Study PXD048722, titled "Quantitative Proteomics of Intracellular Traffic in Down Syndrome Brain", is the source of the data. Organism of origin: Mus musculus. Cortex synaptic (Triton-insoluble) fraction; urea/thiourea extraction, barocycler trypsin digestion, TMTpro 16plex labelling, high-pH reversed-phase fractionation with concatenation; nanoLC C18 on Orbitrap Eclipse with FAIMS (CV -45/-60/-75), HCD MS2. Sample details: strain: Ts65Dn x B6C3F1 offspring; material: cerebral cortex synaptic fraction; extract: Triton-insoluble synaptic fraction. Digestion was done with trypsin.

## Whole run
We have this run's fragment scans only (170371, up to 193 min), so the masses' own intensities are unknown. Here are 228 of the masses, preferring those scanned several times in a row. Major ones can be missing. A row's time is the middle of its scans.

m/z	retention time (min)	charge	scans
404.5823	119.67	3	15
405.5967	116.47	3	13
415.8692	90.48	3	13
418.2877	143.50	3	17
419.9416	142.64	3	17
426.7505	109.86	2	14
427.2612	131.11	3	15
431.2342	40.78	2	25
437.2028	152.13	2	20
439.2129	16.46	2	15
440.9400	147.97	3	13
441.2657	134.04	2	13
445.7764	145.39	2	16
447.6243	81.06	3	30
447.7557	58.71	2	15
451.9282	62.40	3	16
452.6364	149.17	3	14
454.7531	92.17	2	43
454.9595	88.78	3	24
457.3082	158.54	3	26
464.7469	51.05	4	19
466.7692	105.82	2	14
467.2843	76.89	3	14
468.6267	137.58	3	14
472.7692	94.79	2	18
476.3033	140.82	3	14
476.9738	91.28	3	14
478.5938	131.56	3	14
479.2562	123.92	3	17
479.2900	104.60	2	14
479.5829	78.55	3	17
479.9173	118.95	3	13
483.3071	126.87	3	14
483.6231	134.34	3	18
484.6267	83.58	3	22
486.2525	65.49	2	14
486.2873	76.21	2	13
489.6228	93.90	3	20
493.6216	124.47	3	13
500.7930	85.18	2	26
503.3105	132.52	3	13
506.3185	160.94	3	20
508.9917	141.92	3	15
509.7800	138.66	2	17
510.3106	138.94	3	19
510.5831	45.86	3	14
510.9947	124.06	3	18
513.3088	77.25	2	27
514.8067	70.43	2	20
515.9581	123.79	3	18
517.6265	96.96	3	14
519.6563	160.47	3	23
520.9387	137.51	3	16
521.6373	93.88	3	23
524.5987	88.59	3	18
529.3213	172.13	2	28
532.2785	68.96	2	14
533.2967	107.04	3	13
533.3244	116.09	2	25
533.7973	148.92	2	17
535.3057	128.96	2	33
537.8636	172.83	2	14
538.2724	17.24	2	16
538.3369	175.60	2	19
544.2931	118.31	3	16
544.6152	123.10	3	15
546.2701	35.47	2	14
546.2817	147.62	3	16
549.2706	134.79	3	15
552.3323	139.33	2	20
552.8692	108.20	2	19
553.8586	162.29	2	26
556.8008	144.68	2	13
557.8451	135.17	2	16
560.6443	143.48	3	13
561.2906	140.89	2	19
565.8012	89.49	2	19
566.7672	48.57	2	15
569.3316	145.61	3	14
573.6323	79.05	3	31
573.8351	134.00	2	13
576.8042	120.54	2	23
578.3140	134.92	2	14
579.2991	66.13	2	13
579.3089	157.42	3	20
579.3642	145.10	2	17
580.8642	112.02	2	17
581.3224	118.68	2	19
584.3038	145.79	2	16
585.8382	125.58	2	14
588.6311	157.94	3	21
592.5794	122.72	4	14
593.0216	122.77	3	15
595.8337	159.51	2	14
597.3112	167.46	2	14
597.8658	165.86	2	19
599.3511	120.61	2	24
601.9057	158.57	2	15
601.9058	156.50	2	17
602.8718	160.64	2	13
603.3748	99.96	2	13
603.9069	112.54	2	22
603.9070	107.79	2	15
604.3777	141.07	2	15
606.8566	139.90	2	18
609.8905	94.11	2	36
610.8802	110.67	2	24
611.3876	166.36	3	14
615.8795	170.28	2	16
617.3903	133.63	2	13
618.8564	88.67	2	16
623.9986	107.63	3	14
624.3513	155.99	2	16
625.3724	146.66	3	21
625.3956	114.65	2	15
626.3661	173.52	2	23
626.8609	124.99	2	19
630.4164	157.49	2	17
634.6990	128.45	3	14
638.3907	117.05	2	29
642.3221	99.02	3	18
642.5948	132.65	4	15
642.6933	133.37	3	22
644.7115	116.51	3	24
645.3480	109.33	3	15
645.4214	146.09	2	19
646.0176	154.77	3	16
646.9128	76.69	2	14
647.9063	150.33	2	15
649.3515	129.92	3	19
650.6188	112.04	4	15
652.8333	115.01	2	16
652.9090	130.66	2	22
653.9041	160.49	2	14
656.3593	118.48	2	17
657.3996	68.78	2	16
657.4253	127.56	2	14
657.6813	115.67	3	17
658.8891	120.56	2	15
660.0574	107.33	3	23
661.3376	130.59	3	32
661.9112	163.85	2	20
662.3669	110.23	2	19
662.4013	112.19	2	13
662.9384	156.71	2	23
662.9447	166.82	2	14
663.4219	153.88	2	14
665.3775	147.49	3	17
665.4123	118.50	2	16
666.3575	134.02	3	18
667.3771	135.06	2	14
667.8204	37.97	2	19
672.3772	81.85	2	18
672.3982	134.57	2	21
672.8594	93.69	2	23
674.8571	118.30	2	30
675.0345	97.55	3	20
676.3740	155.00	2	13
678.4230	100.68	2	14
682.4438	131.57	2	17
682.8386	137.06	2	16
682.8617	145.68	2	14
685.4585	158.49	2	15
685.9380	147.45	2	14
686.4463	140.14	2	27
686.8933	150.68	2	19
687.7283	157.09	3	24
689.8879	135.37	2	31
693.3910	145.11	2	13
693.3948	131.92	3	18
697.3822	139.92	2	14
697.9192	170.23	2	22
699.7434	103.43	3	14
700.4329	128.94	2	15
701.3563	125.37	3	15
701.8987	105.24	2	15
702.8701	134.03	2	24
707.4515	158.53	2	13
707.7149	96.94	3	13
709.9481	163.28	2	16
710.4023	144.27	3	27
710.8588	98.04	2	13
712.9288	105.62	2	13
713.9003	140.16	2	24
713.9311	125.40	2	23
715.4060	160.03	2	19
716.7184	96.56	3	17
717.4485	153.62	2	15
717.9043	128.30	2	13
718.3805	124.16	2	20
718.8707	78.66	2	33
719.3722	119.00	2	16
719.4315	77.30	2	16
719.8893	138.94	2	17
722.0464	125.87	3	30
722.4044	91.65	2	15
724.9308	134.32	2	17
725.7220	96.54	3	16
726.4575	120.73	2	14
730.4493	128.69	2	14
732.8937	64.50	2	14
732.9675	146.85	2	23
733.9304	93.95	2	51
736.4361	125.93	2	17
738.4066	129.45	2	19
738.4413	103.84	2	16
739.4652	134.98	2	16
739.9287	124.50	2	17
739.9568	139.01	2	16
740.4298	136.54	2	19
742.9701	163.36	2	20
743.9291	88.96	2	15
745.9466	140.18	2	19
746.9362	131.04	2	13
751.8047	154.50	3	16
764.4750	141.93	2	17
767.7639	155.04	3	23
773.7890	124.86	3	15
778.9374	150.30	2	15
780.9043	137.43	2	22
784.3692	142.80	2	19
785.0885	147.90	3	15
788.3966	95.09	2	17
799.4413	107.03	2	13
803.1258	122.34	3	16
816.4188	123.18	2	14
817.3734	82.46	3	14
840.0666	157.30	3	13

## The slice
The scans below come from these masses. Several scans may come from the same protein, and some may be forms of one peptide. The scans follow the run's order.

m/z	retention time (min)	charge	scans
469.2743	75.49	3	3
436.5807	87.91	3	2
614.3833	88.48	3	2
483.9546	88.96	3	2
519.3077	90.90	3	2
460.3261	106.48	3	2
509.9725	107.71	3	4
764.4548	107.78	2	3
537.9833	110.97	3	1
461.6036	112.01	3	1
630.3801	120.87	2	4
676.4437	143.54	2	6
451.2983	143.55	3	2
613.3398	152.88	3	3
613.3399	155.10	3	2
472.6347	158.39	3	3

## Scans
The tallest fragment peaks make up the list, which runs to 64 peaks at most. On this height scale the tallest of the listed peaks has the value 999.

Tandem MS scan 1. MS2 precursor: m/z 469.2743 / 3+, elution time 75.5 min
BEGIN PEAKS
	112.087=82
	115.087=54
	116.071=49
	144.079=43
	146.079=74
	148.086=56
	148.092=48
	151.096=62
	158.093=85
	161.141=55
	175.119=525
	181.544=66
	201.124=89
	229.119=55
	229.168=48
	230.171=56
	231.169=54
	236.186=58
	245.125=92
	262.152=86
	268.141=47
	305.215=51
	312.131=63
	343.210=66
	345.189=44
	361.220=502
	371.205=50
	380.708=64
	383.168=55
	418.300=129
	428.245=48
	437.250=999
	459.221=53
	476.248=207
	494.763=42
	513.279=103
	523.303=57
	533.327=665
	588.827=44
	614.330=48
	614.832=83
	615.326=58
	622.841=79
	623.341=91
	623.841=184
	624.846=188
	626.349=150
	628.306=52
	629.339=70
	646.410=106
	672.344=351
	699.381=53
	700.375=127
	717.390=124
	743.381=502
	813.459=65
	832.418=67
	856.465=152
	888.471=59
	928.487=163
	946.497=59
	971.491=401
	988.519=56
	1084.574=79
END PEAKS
Assigned peaks: 112.087 imm(R-NH3), 158.093 y1-NH3, 175.119 y1, 201.124 internal DI-CO, 229.119 internal DI, 245.125 y2-NH3, 262.152 y2, 305.215 whole tag, 343.210 y3-H2O, 345.189 y6^2, 361.220 y3, 371.205 internal RDV, 380.708 y7^2, 418.300 b1, 428.245 y8-H2O^2, 437.250 y8^2, 459.221 y4-NH3, 476.248 y4, 494.763 y9^2, 523.303 b7^2, 533.327 b2, 615.326 y5-NH3, 646.410 b3, 672.344 y6-NH3, 743.381 y7-NH3, 856.465 y8-NH3, 971.491 y9-NH3, 988.519 y9
Proposed peptide: [TMTpro]-IDIAGRDVSR
Reliability: 99%
Lower-ranked matches: none in contention
Source protein: Alpha-centractin (Actr1a, P61164)

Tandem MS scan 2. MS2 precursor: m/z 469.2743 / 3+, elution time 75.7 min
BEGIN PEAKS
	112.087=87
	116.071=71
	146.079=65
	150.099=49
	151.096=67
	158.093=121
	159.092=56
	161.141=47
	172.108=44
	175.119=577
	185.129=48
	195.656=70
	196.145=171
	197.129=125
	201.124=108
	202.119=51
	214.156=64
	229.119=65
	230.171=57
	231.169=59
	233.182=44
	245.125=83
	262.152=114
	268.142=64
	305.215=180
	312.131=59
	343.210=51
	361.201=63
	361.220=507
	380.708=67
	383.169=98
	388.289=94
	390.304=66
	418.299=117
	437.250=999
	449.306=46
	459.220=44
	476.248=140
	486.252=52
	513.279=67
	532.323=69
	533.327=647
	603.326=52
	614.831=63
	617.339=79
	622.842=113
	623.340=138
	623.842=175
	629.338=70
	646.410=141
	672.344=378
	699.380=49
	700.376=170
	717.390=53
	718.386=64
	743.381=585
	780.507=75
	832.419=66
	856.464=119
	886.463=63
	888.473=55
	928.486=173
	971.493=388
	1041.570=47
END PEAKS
The same precursor as scan 1 and at about the same time. Shared peaks include scan 1's b2, b3, y1, y2, y3, y4, y7^2 and y8^2.
Assigned peaks: 112.087 imm(R-NH3), 158.093 y1-NH3, 172.108 y3-H2O^2, 175.119 y1, 185.129 internal IA, 201.124 internal DI-CO, 229.119 internal DI, 245.125 y2-NH3, 262.152 y2, 305.215 whole tag, 343.210 y3-H2O, 361.220 y3, 380.708 y7^2, 390.304 a1, 418.299 b1, 437.250 y8^2, 459.220 y4-NH3, 476.248 y4, 486.252 y9-NH3^2, 533.327 b2, 646.410 b3, 672.344 y6-NH3, 743.381 y7-NH3, 856.464 y8-NH3, 971.493 y9-NH3
Proposed peptide: [TMTpro]-IDIAGRDVSR
Reliability: 99%
Lower-ranked matches: none in contention
Source protein: Alpha-centractin (Actr1a, P61164)

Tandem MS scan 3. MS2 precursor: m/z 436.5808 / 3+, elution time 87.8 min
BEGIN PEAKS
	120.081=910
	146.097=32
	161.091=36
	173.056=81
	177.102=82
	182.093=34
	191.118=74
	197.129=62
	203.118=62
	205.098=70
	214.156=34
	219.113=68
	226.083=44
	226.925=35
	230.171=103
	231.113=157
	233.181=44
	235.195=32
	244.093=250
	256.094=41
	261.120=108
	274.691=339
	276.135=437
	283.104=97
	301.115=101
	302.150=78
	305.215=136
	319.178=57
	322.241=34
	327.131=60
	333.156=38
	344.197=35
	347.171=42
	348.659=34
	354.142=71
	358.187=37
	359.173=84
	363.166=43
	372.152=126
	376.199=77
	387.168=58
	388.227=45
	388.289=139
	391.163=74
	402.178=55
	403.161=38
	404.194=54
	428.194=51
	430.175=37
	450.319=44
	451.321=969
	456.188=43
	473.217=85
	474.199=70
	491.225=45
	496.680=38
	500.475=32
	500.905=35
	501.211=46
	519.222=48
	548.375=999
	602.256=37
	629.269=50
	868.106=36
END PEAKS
Assigned peaks: 120.081 imm(F), 173.056 internal GD, 177.102 internal GF-CO, 191.118 internal FA-CO, 205.098 internal GF, 219.113 internal FA, 244.093 internal DQ, 274.691 y2^2, 276.135 b3, 301.115 internal GDQ, 305.215 whole tag, 319.178 a4, 333.156 internal GFAG, 347.171 b4, 372.152 internal AGDQ, 376.199 a5, 391.163 internal FAGD, 404.194 b5, 451.321 y1, 491.225 a6, 501.211 b6-H2O, 519.222 b6, 548.375 y2, 629.269 b7-H2O
Proposed peptide: AGFAGDQIPK[TMTpro]
Reliability: 99%
Lower-ranked matches: none in contention
Source protein: Alpha-centractin (Actr1a, P61164) (or a close relative)

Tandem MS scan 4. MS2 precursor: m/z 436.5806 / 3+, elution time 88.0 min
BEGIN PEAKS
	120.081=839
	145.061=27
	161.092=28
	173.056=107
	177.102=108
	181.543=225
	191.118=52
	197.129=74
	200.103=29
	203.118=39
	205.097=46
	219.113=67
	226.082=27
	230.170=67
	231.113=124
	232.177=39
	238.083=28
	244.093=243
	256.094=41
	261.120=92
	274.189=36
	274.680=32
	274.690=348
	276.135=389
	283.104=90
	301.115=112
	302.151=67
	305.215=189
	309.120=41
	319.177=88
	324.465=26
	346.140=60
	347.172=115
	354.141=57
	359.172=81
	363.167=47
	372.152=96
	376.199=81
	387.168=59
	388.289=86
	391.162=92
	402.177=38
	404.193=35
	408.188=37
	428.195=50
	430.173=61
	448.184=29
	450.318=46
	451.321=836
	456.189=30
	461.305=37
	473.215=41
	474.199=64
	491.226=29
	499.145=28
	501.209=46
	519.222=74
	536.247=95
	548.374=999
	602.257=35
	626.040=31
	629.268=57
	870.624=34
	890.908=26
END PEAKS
Same precursor as scan 3 and at about the same time. The peaks in common include that scan's b3, b4, b5, b6, y1, y2 and y2^2.
Assigned peaks: 120.081 imm(F), 145.061 internal GD-CO, 173.056 internal GD, 177.102 internal GF-CO, 191.118 internal FA-CO, 205.097 internal GF, 219.113 internal FA, 244.093 internal DQ, 274.690 y2^2, 276.135 b3, 301.115 internal GDQ, 305.215 whole tag, 319.177 a4, 347.172 b4, 372.152 internal AGDQ, 376.199 a5, 391.162 internal FAGD, 404.193 b5, 451.321 y1, 491.226 a6, 501.209 b6-H2O, 519.222 b6, 548.374 y2, 629.268 b7-H2O
Proposed peptide: AGFAGDQIPK[TMTpro]
Reliability: 99%
Lower-ranked matches: none in contention
Source protein: Alpha-centractin (Actr1a, P61164) (or a close relative)

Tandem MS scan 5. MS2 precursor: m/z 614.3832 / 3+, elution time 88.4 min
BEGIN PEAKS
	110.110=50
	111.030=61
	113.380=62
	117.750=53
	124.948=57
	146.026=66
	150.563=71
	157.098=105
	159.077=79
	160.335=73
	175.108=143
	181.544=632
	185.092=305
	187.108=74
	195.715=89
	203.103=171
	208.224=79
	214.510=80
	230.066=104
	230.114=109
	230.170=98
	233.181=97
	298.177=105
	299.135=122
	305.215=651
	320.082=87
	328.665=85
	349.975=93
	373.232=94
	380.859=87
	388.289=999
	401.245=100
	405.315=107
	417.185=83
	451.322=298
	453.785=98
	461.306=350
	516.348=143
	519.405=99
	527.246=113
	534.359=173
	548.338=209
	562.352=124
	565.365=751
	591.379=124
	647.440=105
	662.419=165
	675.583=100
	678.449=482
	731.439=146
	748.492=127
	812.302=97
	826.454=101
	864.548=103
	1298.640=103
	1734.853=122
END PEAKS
Assigned peaks: 175.108 a2, 185.092 b2-H2O, 203.103 b2, 230.114 internal TGA, 298.177 b3-H2O, 305.215 whole tag, 451.322 y1, 453.785 b6^2, 548.338 y2-NH3, 565.365 y2, 591.379 internal K[TMTpro]TG, 647.440 internal TIK[TMTpro], 662.419 internal K[TMTpro]TGA, 678.449 y3, 748.492 b4, 864.548 y5
Proposed peptide: TTIK[TMTpro]TGASVLNK[TMTpro]
Reliability: 99%
Lower-ranked matches: none in contention
Source protein: ATP-dependent RNA helicase DDX1 (Ddx1, Q91VR5)

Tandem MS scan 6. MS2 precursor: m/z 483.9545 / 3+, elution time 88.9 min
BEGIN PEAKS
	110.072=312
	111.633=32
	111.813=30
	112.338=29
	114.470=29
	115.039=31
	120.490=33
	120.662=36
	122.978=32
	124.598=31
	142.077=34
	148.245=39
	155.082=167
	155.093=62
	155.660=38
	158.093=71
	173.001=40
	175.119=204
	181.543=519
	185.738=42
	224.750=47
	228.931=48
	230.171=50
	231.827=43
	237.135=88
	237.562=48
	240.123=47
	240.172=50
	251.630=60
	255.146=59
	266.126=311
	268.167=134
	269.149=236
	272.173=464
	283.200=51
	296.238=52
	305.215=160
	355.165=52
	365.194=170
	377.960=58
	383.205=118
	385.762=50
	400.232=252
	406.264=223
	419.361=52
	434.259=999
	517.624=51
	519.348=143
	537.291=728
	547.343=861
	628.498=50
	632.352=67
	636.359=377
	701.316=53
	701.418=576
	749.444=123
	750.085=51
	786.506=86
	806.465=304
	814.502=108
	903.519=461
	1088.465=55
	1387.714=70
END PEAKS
Assigned peaks: 110.072 imm(H), 155.082 internal PG, 158.093 y1-NH3, 175.119 y1, 237.135 internal VH, 255.146 y2-NH3, 266.126 internal HQ, 268.167 internal IPG, 269.149 y4^2, 272.173 y2, 305.215 whole tag, 365.194 internal VHQ, 383.205 y3-NH3, 400.232 y3, 406.264 a1, 434.259 b1, 519.348 a2, 537.291 y4, 547.343 b2, 632.352 internal PGLVHQ, 636.359 y5, 701.418 b4, 749.444 y6, 786.506 a5, 806.465 y7, 814.502 b5, 903.519 y8
Proposed peptide: [TMTpro]-EIPGLVHQPR
Reliability: 99%
Lower-ranked matches: none in contention
Source protein: Uncharacterized protein C1orf21 homolog (Q8K207)

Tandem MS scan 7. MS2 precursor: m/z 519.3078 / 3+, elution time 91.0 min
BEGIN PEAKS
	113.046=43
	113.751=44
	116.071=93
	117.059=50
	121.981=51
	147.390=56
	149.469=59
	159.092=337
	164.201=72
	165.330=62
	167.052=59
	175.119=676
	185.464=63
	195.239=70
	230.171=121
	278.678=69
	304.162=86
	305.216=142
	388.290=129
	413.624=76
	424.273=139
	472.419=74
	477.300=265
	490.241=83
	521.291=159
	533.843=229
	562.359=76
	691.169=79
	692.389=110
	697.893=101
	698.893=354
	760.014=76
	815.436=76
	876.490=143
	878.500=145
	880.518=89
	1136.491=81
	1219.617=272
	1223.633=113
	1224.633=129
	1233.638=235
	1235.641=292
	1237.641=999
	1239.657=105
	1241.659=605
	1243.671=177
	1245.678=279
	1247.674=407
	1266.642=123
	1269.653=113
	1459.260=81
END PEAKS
Assigned peaks: 159.092 imm(W), 175.119 y1, 304.162 y2, 305.216 whole tag, 477.300 b3^2, 490.241 y3, 521.291 b2, 533.843 b4^2
Proposed peptide: [TMTpro]-TDK[TMTpro]LWER
Reliability: 95%
Lower-ranked matches: none in contention
Source protein: ATP-dependent RNA helicase DDX1 (Ddx1, Q91VR5)

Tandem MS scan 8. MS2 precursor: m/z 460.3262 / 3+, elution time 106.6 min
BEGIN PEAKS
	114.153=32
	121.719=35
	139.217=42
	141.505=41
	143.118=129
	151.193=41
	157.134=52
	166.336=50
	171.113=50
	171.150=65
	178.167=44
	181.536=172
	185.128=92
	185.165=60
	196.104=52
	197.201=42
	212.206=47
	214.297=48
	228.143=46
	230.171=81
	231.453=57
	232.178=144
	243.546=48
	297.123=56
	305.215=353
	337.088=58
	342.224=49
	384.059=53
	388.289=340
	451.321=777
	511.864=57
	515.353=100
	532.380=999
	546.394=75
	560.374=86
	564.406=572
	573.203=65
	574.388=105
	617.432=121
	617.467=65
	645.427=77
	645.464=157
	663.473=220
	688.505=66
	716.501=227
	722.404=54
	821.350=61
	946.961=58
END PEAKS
Assigned peaks: 143.118 internal AV-CO, 157.134 internal LA-CO, 171.113 internal AV, 185.128 internal LA, 305.215 whole tag, 451.321 y1, 515.353 b2-NH3, 532.380 b2, 546.394 y2-H2O, 564.406 y2, 617.432 internal K[TMTpro]LA, 617.467 a3, 645.464 b3, 663.473 y3, 688.505 a4, 716.501 b4
Proposed peptide: VK[TMTpro]LAVLK[TMTpro]
Reliability: 98%
Lower-ranked matches: none in contention
Source protein: Ubiquitin-ribosomal protein eS31 fusion protein (Rps27a, P62983)

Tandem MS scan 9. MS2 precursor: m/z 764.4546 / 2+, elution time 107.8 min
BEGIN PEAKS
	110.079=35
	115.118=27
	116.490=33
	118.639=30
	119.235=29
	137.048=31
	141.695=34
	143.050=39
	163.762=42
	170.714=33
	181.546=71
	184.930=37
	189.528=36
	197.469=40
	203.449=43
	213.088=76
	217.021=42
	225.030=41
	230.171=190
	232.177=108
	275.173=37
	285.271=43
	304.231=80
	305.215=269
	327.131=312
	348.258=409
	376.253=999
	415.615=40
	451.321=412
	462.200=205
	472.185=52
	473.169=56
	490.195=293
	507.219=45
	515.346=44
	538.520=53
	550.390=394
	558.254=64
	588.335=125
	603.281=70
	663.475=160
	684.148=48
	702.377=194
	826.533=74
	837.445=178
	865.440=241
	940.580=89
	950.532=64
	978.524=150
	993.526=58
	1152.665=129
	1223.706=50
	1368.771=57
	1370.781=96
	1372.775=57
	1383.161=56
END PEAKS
Assigned peaks: 213.088 internal PD, 305.215 whole tag, 327.131 internal PDN, 348.258 a1, 376.253 b1, 451.321 y1, 490.195 internal PDNY, 550.390 y2, 588.335 b3, 603.281 internal PDNYI, 663.475 y3, 702.377 b4, 826.533 y4, 837.445 a5, 865.440 b5, 940.580 y5, 950.532 a6, 978.524 b6, 1152.665 y7
Proposed peptide: [TMTpro]-APDNYIVK[TMTpro]
Reliability: 99%
Lower-ranked matches: none in contention
Source protein: ATP-dependent RNA helicase DDX1 (Ddx1, Q91VR5)

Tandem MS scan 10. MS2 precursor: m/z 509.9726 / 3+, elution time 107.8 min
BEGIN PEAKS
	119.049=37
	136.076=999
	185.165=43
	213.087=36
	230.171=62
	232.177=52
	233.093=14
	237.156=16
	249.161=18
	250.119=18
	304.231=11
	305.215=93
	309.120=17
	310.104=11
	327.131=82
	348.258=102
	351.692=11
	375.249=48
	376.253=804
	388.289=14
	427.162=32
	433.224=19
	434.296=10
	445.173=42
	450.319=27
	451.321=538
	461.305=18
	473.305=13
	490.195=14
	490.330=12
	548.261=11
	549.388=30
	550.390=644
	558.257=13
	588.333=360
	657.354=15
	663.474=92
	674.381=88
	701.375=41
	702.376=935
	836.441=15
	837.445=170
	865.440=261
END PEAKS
Same neutral mass as scan 9, in a different charge state and at about the same time. The peaks in common include scan 9's b1, b3, b4, b5, y1, y2 and y3.
Assigned peaks: 136.076 imm(Y), 213.087 internal PD, 305.215 whole tag, 327.131 internal PDN, 348.258 a1, 376.253 b1, 434.296 y1-NH3, 451.321 y1, 473.305 b2, 490.195 internal PDNY, 550.390 y2, 588.333 b3, 663.474 y3, 674.381 a4, 702.376 b4, 837.445 a5, 865.440 b5
Proposed peptide: [TMTpro]-APDNYIVK[TMTpro]
Reliability: 99%
Lower-ranked matches: none in contention
Source protein: ATP-dependent RNA helicase DDX1 (Ddx1, Q91VR5)

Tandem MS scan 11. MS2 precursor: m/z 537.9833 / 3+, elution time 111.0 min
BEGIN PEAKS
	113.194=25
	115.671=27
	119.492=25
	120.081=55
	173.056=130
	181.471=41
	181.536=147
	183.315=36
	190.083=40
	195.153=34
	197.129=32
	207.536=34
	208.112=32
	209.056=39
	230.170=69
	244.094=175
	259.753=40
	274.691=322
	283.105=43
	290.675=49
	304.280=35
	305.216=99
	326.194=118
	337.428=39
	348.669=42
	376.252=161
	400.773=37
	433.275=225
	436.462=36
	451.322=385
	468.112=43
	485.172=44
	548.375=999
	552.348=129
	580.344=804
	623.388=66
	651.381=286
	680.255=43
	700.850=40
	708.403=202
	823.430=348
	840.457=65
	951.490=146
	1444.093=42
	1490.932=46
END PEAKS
Compared with scan 3, the neutral mass is about 304.21 Da heavier. Shared peaks include that scan's y1, y2 and y2^2. Moved by the same mass: scan 3's b3 to 580.344, b4 to 651.381, b5 to 708.403, b6 to 823.430.
Assigned peaks: 120.081 imm(F), 173.056 internal GD, 244.094 internal DQ, 274.691 y2^2, 305.216 whole tag, 376.252 b1, 433.275 b2, 451.322 y1, 548.375 y2, 552.348 a3, 580.344 b3, 623.388 a4, 651.381 b4, 708.403 b5, 823.430 b6, 951.490 b7
Proposed peptide: [TMTpro]-AGFAGDQIPK[TMTpro]
Reliability: 99%
Lower-ranked matches: none in contention
Source protein: Alpha-centractin (Actr1a, P61164) (or a close relative)

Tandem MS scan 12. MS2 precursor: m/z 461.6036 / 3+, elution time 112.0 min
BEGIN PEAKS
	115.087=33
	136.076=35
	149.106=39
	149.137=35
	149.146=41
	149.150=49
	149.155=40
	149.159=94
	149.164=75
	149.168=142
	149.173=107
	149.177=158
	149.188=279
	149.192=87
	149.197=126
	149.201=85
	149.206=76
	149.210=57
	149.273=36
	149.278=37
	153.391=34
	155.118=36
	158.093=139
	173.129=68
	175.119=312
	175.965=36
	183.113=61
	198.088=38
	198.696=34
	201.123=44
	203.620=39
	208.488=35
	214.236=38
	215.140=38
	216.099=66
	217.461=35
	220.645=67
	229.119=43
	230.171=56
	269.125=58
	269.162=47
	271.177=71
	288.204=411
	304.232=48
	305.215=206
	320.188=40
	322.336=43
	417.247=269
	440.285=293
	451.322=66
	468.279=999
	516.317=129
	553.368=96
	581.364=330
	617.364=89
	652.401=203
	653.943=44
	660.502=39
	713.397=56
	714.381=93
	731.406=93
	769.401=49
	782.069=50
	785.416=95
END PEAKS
Assigned peaks: 136.076 imm(Y), 158.093 y1-NH3, 173.129 internal TV-CO, 175.119 y1, 183.113 internal TV-H2O, 198.088 internal NT-H2O, 201.123 internal TV, 216.099 internal NT, 229.119 internal VE, 271.177 y2-NH3, 288.204 y2, 305.215 whole tag, 417.247 y3, 440.285 a1, 468.279 b1, 516.317 y4, 553.368 a2, 581.364 b2, 617.364 y5, 652.401 b3, 713.397 y6-H2O, 714.381 y6-NH3, 731.406 y6, 785.416 y7-NH3
Proposed peptide: [TMTpro]-YIANTVELR
Reliability: 99%
Lower-ranked matches: none in contention
Source protein: Dolichyl-diphosphooligosaccharide--protein glycosyltransferase subunit 2 (Rpn2, Q9DBG6)

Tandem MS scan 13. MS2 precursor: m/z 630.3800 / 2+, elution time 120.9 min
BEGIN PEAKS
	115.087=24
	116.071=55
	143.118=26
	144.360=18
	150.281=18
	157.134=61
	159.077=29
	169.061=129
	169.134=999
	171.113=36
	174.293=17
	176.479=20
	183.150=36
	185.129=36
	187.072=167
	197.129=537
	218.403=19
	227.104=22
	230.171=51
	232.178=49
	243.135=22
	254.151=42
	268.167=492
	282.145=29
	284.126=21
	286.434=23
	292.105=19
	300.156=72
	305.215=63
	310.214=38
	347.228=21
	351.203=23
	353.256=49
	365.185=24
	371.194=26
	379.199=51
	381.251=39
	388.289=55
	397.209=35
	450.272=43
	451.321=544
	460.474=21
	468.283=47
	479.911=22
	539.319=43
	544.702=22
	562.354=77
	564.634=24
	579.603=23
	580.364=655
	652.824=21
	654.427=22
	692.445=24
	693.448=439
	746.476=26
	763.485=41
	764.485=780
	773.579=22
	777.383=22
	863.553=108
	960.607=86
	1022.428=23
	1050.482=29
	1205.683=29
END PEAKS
Assigned peaks: 143.118 internal GL-CO, 157.134 internal AL-CO, 159.077 a2, 169.061 b2-H2O, 169.134 internal PV-CO, 171.113 internal GL, 185.129 internal AL, 187.072 b2, 197.129 internal PV, 243.135 internal LE, 268.167 internal GLP, 282.145 b3-H2O, 300.156 b3, 305.215 whole tag, 310.214 internal LPV, 379.199 b4-H2O, 381.251 internal LPVA, 397.209 b4, 451.321 y1, 562.354 y2-H2O, 580.364 y2, 693.448 y3, 746.476 y4-H2O, 764.485 y4, 863.553 y5, 960.607 y6
Proposed peptide: EGLPVALEK[TMTpro]
Reliability: 99%
Lower-ranked matches: none in contention
Source protein: RNA transcription, translation and transport factor protein (RTRAF, Q9CQE8)

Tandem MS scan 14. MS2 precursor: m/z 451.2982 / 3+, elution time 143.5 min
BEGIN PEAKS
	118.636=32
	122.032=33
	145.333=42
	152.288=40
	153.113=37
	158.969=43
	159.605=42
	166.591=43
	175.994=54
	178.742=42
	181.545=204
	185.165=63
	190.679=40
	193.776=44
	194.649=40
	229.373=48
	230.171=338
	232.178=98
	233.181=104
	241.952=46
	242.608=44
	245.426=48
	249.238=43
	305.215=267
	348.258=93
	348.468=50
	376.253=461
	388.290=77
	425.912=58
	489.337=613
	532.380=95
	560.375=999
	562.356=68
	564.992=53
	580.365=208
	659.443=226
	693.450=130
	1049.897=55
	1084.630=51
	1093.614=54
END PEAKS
Assigned peaks: 305.215 whole tag, 348.258 a1, 376.253 b1, 489.337 b2, 532.380 a3, 560.375 b3, 562.356 y2-H2O, 580.365 y2, 659.443 b4, 693.450 y3
Proposed peptide: [TMTpro]-ALAVLEK[TMTpro]
Reliability: 80%
Lower-ranked matches: [TMTpro]-ALAVIEK[TMTpro] (confidence 10%)
Mass alone cannot separate the I and L versions.
Source protein: Rho GTPase-activating protein 17 (Arhgap17, Q3UIA2) (or a close relative)

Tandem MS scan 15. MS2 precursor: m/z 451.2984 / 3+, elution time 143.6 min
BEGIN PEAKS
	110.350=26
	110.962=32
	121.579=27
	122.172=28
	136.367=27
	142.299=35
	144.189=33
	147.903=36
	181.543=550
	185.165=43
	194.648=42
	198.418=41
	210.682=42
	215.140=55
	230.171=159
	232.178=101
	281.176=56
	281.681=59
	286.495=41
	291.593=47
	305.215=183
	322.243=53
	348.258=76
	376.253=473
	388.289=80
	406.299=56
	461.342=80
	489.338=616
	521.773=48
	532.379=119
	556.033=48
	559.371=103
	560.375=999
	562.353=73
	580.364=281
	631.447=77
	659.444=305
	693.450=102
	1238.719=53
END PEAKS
Assigned peaks: 281.681 y2-H2O^2, 305.215 whole tag, 348.258 a1, 376.253 b1, 461.342 a2, 489.338 b2, 532.379 a3, 560.375 b3, 562.353 y2-H2O, 580.364 y2, 631.447 a4, 659.444 b4, 693.450 y3
Proposed peptide: [TMTpro]-ALAVLEK[TMTpro]
Reliability: 80%
Lower-ranked matches: [TMTpro]-ALAVIEK[TMTpro] (confidence 10%)
Mass alone cannot separate the I and L versions.
Source protein: Rho GTPase-activating protein 17 (Arhgap17, Q3UIA2) (or a close relative)

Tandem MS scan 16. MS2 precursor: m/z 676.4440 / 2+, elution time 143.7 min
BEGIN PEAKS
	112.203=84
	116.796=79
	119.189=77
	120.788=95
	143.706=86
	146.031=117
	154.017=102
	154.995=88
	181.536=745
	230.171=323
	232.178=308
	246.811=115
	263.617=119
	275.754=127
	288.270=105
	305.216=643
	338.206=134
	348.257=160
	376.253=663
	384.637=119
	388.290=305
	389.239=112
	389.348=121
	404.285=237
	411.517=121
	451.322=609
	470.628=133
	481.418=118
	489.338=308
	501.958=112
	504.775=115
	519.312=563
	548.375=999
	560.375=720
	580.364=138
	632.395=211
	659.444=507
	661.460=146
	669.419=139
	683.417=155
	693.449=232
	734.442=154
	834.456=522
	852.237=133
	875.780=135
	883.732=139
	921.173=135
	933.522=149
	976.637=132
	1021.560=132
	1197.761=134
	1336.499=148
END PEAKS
Assigned peaks: 305.216 whole tag, 348.257 a1, 376.253 b1, 451.322 y1, 489.338 b2, 560.375 b3, 580.364 y2, 659.444 b4, 693.449 y3, 976.637 y6
Proposed peptide: [TMTpro]-ALAVLEK[TMTpro]
Reliability: 85%
Lower-ranked matches: [TMTpro]-ALAVIEK[TMTpro] (confidence 15%)
Mass alone cannot separate the I and L versions.
Source protein: Rho GTPase-activating protein 17 (Arhgap17, Q3UIA2) (or a close relative)

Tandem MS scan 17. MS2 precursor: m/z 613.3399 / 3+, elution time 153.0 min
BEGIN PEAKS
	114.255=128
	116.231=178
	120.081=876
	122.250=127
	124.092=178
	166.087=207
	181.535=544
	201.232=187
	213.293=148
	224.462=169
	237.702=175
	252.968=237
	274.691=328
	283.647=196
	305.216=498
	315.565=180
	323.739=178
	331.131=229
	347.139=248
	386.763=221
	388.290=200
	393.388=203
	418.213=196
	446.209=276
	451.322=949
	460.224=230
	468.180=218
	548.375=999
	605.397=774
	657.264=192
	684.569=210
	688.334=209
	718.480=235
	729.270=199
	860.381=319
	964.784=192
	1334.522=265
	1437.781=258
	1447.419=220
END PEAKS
Assigned peaks: 120.081 imm(F), 274.691 y2^2, 305.216 whole tag, 347.139 internal M[Oxidation]AGA, 418.213 a5, 446.209 b5, 451.322 y1, 548.375 y2, 605.397 y3, 688.334 b7, 718.480 y4, 860.381 b9
Proposed peptide: VM[Oxidation]AGALEGDLFIGPK[TMTpro]
Reliability: 50%
Lower-ranked matches: VM[Oxidation]AGALEGDIFIGPK[TMTpro] (confidence 50%)
Mass alone cannot separate the I and L versions.
Source protein: Alpha-centractin (Actr1a, P61164) (or a close relative)

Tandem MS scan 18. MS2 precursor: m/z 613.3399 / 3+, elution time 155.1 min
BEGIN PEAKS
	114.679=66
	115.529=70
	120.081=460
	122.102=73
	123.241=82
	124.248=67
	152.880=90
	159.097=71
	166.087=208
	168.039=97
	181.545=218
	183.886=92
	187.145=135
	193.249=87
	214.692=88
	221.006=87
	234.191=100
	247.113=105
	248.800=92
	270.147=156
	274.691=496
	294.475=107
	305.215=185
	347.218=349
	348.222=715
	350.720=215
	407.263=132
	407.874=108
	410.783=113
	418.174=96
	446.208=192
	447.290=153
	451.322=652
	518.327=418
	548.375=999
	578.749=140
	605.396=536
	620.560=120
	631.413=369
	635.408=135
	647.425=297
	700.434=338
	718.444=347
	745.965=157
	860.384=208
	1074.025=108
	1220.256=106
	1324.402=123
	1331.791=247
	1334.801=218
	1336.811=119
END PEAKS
Assigned peaks: 120.081 imm(F), 247.113 b2, 274.691 y2^2, 305.215 whole tag, 446.208 b5, 451.322 y1, 548.375 y2, 605.396 y3, 860.384 b9
Proposed peptide: VM[Oxidation]AGALEGDLFIGPK[TMTpro]
Reliability: 40%
Lower-ranked matches: VM[Oxidation]AGALEGDIFIGPK[TMTpro] (confidence 40%); anything else (confidence 20%)
Mass alone cannot separate the I and L versions.
Source protein: Alpha-centractin (Actr1a, P61164) (or a close relative)

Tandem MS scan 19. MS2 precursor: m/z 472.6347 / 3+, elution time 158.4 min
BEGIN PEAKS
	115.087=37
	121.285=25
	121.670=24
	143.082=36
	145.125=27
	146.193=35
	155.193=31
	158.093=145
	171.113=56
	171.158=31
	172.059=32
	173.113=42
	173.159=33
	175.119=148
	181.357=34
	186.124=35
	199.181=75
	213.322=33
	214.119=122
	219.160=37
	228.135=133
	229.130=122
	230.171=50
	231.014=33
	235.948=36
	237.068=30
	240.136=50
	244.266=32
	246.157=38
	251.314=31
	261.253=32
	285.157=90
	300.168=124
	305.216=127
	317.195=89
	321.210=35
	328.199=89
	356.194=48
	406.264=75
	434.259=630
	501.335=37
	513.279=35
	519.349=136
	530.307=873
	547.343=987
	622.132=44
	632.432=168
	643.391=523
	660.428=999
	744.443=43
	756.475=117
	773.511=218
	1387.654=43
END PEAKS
Assigned peaks: 115.087 internal AA-CO, 143.082 internal AA, 158.093 y1-NH3, 171.113 internal IG, 175.119 y1, 214.119 internal GGV, 228.135 internal IGG, 229.130 y2-NH3, 246.157 y2, 285.157 internal GGVA, 300.168 y3-NH3, 305.216 whole tag, 317.195 y3, 406.264 a1, 434.259 b1, 513.279 y6-NH3, 519.349 a2, 530.307 y6, 547.343 b2, 632.432 a3, 643.391 y7, 660.428 b3, 756.475 y8, 773.511 b4
Proposed peptide: [TMTpro]-ELLIIGGVAAR
Reliability: 99%
Lower-ranked matches: none in contention
Source protein: ATP-dependent RNA helicase DDX1 (Ddx1, Q91VR5)

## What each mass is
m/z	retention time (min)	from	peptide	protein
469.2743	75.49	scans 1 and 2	[TMTpro]-IDIAGRDVSR	Actr1a
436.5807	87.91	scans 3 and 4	AGFAGDQIPK[TMTpro]	Actr1a (or a close relative)
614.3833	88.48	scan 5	TTIK[TMTpro]TGASVLNK[TMTpro]	Ddx1
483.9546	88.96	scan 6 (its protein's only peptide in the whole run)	[TMTpro]-EIPGLVHQPR	Uncharacterized protein C1orf21 homolog (Q8K207) (rests on one peptide)
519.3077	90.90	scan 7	[TMTpro]-TDK[TMTpro]LWER	Ddx1
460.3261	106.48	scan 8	VK[TMTpro]LAVLK[TMTpro]	Rps27a
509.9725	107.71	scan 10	[TMTpro]-APDNYIVK[TMTpro]	Ddx1
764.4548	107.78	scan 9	[TMTpro]-APDNYIVK[TMTpro]	Ddx1
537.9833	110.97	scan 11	[TMTpro]-AGFAGDQIPK[TMTpro]	Actr1a (or a close relative)
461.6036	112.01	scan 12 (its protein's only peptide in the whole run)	[TMTpro]-YIANTVELR	Rpn2 (rests on one peptide)
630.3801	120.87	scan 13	EGLPVALEK[TMTpro]	RTRAF
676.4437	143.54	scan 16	[TMTpro]-ALAVLEK[TMTpro]	Arhgap17 (or a close relative)
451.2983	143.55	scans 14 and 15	[TMTpro]-ALAVLEK[TMTpro] (I or L uncertain)	Arhgap17 (or a close relative)
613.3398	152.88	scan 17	VM[Oxidation]AGALEGDLFIGPK[TMTpro] (I or L uncertain)	Actr1a (or a close relative)
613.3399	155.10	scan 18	VM[Oxidation]AGALEGDLFIGPK[TMTpro] (I or L uncertain)	Actr1a (or a close relative)
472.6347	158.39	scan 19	[TMTpro]-ELLIIGGVAAR	Ddx1

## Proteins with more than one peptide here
- Scans 1, 2, 3, 4, 11, 17 and 18: 3 peptides of Alpha-centractin (Actr1a, P61164). These scans cover residues 23-32, 47-61 and 183-192 of its 376 residues. 2 of the peptides could also come from a close relative.
- Scans 5, 7, 9, 10 and 19: 4 peptides of ATP-dependent RNA helicase DDX1 (Ddx1, Q91VR5). These scans cover residues 79-90, 261-268, 320-330 and 452-458 of its 740 residues.